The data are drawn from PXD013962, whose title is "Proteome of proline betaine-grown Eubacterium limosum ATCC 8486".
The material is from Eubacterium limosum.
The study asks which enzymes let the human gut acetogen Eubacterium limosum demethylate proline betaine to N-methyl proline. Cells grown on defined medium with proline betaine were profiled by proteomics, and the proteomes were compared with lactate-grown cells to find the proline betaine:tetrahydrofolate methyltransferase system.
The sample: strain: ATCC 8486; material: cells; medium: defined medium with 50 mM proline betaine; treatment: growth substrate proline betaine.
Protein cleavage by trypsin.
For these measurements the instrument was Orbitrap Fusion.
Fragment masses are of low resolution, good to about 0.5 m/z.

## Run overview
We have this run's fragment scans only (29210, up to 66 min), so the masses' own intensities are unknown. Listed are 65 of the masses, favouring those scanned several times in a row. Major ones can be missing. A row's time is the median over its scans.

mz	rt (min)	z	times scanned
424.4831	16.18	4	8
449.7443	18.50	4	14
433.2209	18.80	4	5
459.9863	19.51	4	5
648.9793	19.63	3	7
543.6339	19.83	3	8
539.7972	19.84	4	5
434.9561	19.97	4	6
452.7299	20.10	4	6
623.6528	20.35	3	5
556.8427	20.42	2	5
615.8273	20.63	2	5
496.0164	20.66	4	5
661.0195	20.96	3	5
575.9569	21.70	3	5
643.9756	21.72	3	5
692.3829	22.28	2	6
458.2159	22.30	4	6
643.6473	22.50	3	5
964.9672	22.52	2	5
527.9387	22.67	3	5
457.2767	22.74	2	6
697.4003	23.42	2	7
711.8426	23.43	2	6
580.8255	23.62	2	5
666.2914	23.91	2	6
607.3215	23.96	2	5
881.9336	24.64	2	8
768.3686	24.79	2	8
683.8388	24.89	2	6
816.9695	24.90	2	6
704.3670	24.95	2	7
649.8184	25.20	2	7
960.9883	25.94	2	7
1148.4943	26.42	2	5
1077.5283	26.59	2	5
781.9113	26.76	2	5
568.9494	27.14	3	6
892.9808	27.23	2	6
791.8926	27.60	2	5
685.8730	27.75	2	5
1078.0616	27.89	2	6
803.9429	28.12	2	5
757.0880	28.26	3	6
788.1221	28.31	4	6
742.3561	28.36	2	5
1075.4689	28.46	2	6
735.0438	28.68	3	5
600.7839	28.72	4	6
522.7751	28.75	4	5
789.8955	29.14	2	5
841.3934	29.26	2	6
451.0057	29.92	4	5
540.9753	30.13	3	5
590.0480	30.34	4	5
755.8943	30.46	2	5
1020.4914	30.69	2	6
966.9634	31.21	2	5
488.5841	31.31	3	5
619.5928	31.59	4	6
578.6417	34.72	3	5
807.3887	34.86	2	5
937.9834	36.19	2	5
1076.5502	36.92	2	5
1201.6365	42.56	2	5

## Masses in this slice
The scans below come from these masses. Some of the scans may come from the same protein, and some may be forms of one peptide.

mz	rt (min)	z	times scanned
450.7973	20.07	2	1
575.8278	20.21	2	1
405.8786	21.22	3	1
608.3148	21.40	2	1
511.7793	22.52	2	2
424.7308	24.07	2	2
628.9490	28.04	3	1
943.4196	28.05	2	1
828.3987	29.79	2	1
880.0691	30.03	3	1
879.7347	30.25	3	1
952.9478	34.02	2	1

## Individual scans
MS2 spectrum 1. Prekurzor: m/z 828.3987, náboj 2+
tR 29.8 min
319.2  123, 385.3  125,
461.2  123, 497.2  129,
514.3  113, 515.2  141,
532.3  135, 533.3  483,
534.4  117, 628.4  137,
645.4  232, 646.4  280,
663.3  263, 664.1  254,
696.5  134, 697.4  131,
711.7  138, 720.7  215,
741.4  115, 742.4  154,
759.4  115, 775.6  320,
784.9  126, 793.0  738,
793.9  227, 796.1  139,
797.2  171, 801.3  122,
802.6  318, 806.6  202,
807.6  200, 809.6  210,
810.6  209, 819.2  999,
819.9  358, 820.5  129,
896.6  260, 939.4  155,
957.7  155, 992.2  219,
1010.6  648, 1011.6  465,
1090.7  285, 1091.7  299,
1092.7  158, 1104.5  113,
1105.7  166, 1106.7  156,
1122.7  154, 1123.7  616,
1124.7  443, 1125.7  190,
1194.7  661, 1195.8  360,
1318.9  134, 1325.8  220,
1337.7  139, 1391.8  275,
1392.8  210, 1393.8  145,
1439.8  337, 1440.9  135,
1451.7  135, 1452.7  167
Potential peptides: unknown

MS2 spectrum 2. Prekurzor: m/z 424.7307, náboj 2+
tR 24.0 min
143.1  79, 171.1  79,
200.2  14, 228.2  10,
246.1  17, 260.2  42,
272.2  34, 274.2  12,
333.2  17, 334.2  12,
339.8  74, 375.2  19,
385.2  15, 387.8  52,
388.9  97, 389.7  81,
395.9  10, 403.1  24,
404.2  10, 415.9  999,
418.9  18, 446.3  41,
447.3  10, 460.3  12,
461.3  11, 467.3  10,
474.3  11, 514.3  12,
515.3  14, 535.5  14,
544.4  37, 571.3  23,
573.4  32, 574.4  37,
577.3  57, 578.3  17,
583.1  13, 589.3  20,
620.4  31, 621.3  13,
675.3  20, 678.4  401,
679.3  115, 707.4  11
Potential peptides:
* GITMADLK [0.99]
Source protein: Phenylalanine--tRNA ligase alpha subunit (pheS, A0AAC9W4K5)
Peak labels: [(143.1, "a2"), (171.1, "b2"), (260.2, "y2"), (272.2, "b3"), (339.8, "y6^2+"), (403.1, "b4"), (415.9, "precursor-18^2+"), (571.3, "b6-18"), (577.3, "y5"), (578.3, "y5 iso1"), (589.3, "b6"), (678.4, "y6"), (679.3, "y6 iso1")]

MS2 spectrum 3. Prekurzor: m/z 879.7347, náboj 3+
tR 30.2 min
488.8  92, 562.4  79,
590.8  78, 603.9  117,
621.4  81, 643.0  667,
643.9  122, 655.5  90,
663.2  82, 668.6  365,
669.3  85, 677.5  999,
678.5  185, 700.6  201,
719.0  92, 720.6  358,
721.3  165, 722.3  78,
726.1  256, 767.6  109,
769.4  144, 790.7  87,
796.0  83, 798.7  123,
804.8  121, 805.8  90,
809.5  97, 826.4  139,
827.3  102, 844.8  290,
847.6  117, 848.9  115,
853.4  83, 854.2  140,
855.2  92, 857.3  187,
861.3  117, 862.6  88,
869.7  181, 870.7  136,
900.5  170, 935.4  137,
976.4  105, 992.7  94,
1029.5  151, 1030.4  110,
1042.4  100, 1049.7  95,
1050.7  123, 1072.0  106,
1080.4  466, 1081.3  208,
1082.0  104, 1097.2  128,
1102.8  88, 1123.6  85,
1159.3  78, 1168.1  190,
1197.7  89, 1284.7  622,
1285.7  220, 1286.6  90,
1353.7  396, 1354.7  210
Potential peptides:
* FRPHQFYFTEPSAEMDVTC[Carbamidomethyl]FK [0.99]
Source protein: Phenylalanine--tRNA ligase alpha subunit (pheS, A0AAC9W4K5)
Peak labels: [(488.8, "b7^2+"), (562.4, "b8^2+"), (643.0, "y11^2+"), (668.6, "b10-18^2+"), (677.5, "b10^2+"), (726.1, "b11^2+"), (769.4, "y6"), (796.0, "b13-18^2+"), (869.7, "b14^2+"), (900.5, "y7"), (992.7, "b16^2+"), (1029.5, "y8"), (1030.4, "y8 iso1"), (1050.7, "y17^2+"), (1123.6, "b8"), (1159.3, "y19-17^2+"), (1284.7, "y11"), (1285.7, "y11 iso1"), (1353.7, "b10"), (1354.7, "b10 iso1")]

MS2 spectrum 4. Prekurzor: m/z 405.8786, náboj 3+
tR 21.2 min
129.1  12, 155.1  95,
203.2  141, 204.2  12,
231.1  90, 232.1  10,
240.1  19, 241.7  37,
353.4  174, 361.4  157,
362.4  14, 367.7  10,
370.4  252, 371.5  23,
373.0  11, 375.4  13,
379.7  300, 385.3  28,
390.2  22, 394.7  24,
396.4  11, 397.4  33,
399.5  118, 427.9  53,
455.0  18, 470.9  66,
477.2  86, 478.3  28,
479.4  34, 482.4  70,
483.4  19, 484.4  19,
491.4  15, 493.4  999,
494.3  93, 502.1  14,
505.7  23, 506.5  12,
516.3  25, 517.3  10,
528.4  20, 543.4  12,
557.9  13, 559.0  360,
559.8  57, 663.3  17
Potential peptides:
* VMMDEKPPLR [0.99]
Source protein: Phenylalanine--tRNA ligase alpha subunit (pheS, A0AAC9W4K5)
Peak labels: [(203.2, "a2"), (231.1, "b2"), (361.4, "y6-18^2+"), (370.4, "y6^2+"), (385.3, "y3"), (427.9, "y7^2+"), (477.2, "b4"), (478.3, "b4 iso1"), (482.4, "y4"), (483.4, "y4 iso1"), (493.4, "y8^2+"), (559.0, "y9^2+")]

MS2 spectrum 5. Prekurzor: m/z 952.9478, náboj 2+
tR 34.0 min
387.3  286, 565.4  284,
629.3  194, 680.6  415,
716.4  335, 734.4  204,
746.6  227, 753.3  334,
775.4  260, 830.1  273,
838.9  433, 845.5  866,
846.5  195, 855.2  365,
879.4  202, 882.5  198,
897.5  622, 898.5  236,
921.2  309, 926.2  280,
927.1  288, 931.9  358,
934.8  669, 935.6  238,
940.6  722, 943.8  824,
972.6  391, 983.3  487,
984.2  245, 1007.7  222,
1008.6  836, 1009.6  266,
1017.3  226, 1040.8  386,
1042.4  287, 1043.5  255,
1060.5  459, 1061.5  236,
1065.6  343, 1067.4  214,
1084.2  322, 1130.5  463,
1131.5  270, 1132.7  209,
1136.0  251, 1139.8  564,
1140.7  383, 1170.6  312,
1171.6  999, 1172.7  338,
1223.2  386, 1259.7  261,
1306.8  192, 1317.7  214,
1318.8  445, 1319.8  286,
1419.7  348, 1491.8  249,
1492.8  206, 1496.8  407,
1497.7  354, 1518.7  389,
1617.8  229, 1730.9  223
Potential peptides:
* DLQETFYYN[Deamidated]DEVVLR [0.85]
Source protein: Phenylalanine--tRNA ligase alpha subunit (pheS, A0AAC9W4K5)
Peak labels: [(387.3, "y3"), (716.4, "b6-18"), (734.4, "b6"), (830.1, "y13-18^2+"), (838.9, "y13^2+"), (845.5, "y7"), (846.5, "y7 iso1"), (879.4, "b7-18"), (897.5, "b7"), (898.5, "b7 iso1"), (943.8, "precursor-18^2+"), (1008.6, "y8"), (1009.6, "y8 iso1"), (1042.4, "b8-18"), (1060.5, "b8"), (1061.5, "b8 iso1"), (1171.6, "y9"), (1172.7, "y9 iso1"), (1318.8, "y10"), (1319.8, "y10 iso1"), (1419.7, "y11"), (1518.7, "b12"), (1617.8, "b13"), (1730.9, "b14")]

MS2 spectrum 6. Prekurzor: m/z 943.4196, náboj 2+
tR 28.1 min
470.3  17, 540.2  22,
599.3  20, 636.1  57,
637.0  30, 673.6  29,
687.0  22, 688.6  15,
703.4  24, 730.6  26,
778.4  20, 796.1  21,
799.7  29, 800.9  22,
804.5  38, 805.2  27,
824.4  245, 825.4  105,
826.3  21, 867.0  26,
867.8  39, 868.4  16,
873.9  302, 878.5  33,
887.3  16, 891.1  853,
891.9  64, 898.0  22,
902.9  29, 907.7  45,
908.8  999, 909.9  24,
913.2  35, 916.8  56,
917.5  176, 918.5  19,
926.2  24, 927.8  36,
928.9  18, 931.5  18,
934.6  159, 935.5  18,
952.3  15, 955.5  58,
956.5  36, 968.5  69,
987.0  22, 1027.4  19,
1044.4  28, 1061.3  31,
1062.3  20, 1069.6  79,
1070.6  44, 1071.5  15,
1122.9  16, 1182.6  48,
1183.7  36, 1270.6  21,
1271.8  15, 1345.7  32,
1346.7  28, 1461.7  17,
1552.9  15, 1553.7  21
Potential peptides:
* YNFDYLNMPQEHSAR with an M+1 precursor [0.95]
Source protein: Phenylalanine--tRNA ligase alpha subunit (pheS, A0AAC9W4K5)
Peak labels: [(470.3, "y4"), (540.2, "b4"), (599.3, "y5"), (703.4, "b5"), (804.5, "y13^2+"), (824.4, "y7"), (825.4, "y7 iso1"), (955.5, "y8"), (956.5, "y8 iso1"), (1044.4, "b8-17"), (1061.3, "b8"), (1062.3, "b8 iso1"), (1069.6, "y9"), (1070.6, "y9 iso1"), (1182.6, "y10"), (1183.7, "y10 iso1"), (1345.7, "y11"), (1346.7, "y11 iso1")]

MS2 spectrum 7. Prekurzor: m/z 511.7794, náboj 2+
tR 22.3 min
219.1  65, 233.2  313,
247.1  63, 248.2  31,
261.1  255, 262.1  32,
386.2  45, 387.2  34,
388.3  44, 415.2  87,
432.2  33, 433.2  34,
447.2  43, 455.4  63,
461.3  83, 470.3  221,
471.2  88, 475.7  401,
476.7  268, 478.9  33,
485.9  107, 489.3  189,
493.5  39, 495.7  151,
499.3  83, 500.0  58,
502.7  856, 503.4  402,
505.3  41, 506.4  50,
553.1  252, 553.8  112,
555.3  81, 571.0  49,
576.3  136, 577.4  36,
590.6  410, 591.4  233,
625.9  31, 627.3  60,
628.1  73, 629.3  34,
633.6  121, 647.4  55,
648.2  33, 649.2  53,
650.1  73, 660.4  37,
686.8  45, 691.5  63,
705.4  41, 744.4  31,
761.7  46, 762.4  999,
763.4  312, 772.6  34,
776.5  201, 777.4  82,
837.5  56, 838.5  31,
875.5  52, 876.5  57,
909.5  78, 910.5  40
Potential peptides:
* LFGETVQTK [0.99]
Source protein: Phenylalanine--tRNA ligase alpha subunit (pheS, A0AAC9W4K5)
Peak labels: [(233.2, "a2"), (261.1, "b2"), (447.2, "b4"), (502.7, "precursor-18^2+"), (576.3, "y5"), (577.4, "y5 iso1"), (647.4, "b6"), (705.4, "y6"), (744.4, "y7-18"), (762.4, "y7"), (763.4, "y7 iso1"), (876.5, "b8"), (909.5, "y8"), (910.5, "y8 iso1")]

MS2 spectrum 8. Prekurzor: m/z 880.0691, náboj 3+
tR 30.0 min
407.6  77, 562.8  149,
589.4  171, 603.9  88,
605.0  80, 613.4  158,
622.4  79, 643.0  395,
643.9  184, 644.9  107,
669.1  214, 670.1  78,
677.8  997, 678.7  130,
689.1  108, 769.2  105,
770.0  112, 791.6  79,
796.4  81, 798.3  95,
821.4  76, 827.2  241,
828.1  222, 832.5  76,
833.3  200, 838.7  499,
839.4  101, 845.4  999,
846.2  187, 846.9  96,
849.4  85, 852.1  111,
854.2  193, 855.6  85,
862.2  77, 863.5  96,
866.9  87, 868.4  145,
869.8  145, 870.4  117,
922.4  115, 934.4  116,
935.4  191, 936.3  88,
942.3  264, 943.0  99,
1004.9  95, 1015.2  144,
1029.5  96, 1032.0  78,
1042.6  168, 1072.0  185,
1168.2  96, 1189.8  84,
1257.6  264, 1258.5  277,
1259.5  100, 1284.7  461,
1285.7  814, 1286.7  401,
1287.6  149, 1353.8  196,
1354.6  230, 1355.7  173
Potential peptides: no reliable match

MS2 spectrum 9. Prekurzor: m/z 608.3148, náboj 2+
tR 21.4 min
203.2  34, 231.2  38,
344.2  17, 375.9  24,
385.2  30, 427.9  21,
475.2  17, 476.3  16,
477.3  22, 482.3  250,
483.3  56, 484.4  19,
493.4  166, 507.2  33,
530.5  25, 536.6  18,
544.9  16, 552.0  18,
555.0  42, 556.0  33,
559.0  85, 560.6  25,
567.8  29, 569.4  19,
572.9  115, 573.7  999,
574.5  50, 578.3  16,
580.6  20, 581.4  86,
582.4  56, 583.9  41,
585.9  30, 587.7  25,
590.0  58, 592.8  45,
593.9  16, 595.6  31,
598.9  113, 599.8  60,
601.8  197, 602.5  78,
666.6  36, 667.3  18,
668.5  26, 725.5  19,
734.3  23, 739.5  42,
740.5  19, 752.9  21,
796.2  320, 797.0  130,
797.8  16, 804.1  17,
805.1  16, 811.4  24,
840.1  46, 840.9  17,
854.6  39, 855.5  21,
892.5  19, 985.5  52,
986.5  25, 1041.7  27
Same neutral mass as scan 4, in a different charge state and at about the same time. The peaks in common include scan 4's b2, b4, y3, y4, y7^2+, y8^2+ and y9^2+.
Potential peptides:
* VMMDEKPPLR [0.99]
Source protein: Phenylalanine--tRNA ligase alpha subunit (pheS, A0AAC9W4K5)
Peak labels: [(203.2, "a2"), (231.2, "b2"), (344.2, "b3-18"), (385.2, "y3"), (427.9, "y7^2+"), (477.3, "b4"), (482.3, "y4"), (483.3, "y4 iso1"), (493.4, "y8^2+"), (559.0, "y9^2+"), (734.3, "b6"), (739.5, "y6"), (740.5, "y6 iso1"), (854.6, "y7"), (855.5, "y7 iso1"), (985.5, "y8"), (986.5, "y8 iso1"), (1041.7, "b9")]

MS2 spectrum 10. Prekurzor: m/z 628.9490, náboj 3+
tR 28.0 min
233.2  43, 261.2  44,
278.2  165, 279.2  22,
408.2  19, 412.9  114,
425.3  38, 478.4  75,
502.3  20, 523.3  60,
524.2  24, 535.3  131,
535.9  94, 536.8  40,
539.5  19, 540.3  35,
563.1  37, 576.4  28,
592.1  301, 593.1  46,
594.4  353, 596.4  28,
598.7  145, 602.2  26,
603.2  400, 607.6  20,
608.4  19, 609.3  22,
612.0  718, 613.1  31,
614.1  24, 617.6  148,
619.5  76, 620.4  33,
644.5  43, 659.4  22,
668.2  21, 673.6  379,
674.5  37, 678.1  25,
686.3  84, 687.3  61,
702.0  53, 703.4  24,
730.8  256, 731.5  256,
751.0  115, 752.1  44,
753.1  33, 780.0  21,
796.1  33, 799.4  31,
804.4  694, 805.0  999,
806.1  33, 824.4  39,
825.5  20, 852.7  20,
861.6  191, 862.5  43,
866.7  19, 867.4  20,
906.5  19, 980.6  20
Potential peptides:
* YNFDYLNMPQEHSAR [0.99]
Source protein: Phenylalanine--tRNA ligase alpha subunit (pheS, A0AAC9W4K5)
Peak labels: [(278.2, "b2"), (412.9, "y7^2+"), (425.3, "b3"), (478.4, "y8^2+"), (535.3, "y9^2+"), (540.3, "b4"), (592.1, "y10^2+"), (673.6, "y11^2+"), (686.3, "b5-17"), (703.4, "b5"), (730.8, "y12^2+"), (799.4, "b6-17"), (804.4, "y13^2+"), (824.4, "y7"), (825.5, "y7 iso1"), (861.6, "y14^2+")]

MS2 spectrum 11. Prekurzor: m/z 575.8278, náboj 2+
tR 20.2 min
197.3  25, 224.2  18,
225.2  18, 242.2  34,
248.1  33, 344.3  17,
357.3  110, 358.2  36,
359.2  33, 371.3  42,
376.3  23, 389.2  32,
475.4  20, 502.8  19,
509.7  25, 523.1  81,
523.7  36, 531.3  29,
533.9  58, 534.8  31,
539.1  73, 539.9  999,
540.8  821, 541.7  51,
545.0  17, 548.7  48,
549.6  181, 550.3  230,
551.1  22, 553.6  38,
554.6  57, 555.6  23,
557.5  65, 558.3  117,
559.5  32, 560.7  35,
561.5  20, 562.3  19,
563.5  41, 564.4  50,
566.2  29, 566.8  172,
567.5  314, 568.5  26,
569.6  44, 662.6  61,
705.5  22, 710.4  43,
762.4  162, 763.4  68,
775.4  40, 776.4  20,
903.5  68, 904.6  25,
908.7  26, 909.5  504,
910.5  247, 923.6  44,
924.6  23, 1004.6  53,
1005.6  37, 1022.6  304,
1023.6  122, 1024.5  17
Compared with scan 7, this peptide measures about 128.10 Da heavier. Recurring here: that scan's y6, y7 and y8. Shifted by that mass: that scan's b2 to 389.2 (b3 here), b6 to 775.4 (b7 here).
Potential peptides:
* KLFGETVQTK [0.99]
Source protein: Phenylalanine--tRNA ligase alpha subunit (pheS, A0AAC9W4K5)
Peak labels: [(224.2, "b2-18"), (225.2, "b2-17"), (242.2, "b2"), (248.1, "y2"), (371.3, "b3-18"), (376.3, "y3"), (389.2, "b3"), (475.4, "y4"), (558.3, "b5-17 or y5-18"), (566.8, "precursor-18^2+"), (705.5, "y6"), (762.4, "y7"), (763.4, "y7 iso1"), (775.4, "b7"), (776.4, "b7 iso1"), (903.5, "b8"), (904.6, "b8 iso1"), (909.5, "y8"), (910.5, "y8 iso1"), (1022.6, "y9"), (1023.6, "y9 iso1")]

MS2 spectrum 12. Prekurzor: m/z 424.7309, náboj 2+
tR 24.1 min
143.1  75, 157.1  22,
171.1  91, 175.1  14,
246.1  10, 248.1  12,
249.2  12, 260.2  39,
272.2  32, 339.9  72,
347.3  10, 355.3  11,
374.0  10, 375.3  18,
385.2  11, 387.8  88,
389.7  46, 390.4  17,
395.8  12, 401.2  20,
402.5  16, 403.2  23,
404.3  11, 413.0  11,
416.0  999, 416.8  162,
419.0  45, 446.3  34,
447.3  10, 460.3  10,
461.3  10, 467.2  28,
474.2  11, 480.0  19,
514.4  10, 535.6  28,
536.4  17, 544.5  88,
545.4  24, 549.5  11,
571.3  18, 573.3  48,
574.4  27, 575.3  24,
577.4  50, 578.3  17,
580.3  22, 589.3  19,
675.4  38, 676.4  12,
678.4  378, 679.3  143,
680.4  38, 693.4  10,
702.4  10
The same precursor as scan 2 and at about the same time. Shared peaks include scan 2's b2, b3, b4, y2, y5, y6 and y6^2+.
Potential peptides:
* GITMADLK [0.99]
Source protein: Phenylalanine--tRNA ligase alpha subunit (pheS, A0AAC9W4K5)
Peak labels: [(143.1, "a2"), (171.1, "b2"), (260.2, "y2"), (272.2, "b3"), (339.9, "y6^2+"), (403.2, "b4"), (416.0, "precursor-18^2+"), (577.4, "y5"), (578.3, "y5 iso1"), (678.4, "y6"), (679.3, "y6 iso1")]

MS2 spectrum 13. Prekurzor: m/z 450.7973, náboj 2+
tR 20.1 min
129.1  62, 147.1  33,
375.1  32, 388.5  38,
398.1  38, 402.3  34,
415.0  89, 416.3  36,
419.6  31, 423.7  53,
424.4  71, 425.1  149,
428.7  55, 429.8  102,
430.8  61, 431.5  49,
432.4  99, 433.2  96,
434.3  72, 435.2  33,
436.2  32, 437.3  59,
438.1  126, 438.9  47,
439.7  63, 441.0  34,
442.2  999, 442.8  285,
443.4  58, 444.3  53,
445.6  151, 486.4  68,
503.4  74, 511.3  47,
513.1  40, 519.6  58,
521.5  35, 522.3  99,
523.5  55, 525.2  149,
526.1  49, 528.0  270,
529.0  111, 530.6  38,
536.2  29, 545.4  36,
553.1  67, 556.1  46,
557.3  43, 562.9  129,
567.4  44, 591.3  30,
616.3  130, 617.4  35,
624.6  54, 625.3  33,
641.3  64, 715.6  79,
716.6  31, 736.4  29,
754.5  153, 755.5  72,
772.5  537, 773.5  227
Potential peptides:
* KGVLTAALK [0.99]
Source protein: Phenylalanine--tRNA ligase alpha subunit (pheS, A0AAC9W4K5)
Peak labels: [(129.1, "y1-18"), (147.1, "y1"), (402.3, "y4"), (442.2, "precursor-18^2+"), (503.4, "y5"), (616.3, "y6"), (617.4, "y6 iso1"), (715.6, "y7"), (716.6, "y7 iso1"), (736.4, "b8-18"), (754.5, "b8"), (772.5, "y8"), (773.5, "y8 iso1")]

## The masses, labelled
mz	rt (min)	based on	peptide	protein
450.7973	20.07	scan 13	KGVLTAALK	pheS
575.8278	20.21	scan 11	KLFGETVQTK	pheS
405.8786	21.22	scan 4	VMMDEKPPLR	pheS
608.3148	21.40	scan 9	VMMDEKPPLR	pheS
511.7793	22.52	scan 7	LFGETVQTK	pheS
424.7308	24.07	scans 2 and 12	GITMADLK	pheS
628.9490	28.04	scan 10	YNFDYLNMPQEHSAR	pheS
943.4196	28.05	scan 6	YNFDYLNMPQEHSAR with an M+1 precursor	pheS
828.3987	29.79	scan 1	unknown	-
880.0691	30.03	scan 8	unknown	-
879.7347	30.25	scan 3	FRPHQFYFTEPSAEMDVTC[Carbamidomethyl]FK	pheS
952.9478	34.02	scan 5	DLQETFYYN[Deamidated]DEVVLR	pheS

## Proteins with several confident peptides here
- Scans 2, 3, 4, 5, 6, 7, 9, 10, 11, 12 and 13: 8 peptides of Phenylalanine--tRNA ligase alpha subunit (pheS, A0AAC9W4K5). These scans cover residues 36-44, 139-168, 178-187, 219-226 and 235-265 of its 340 residues.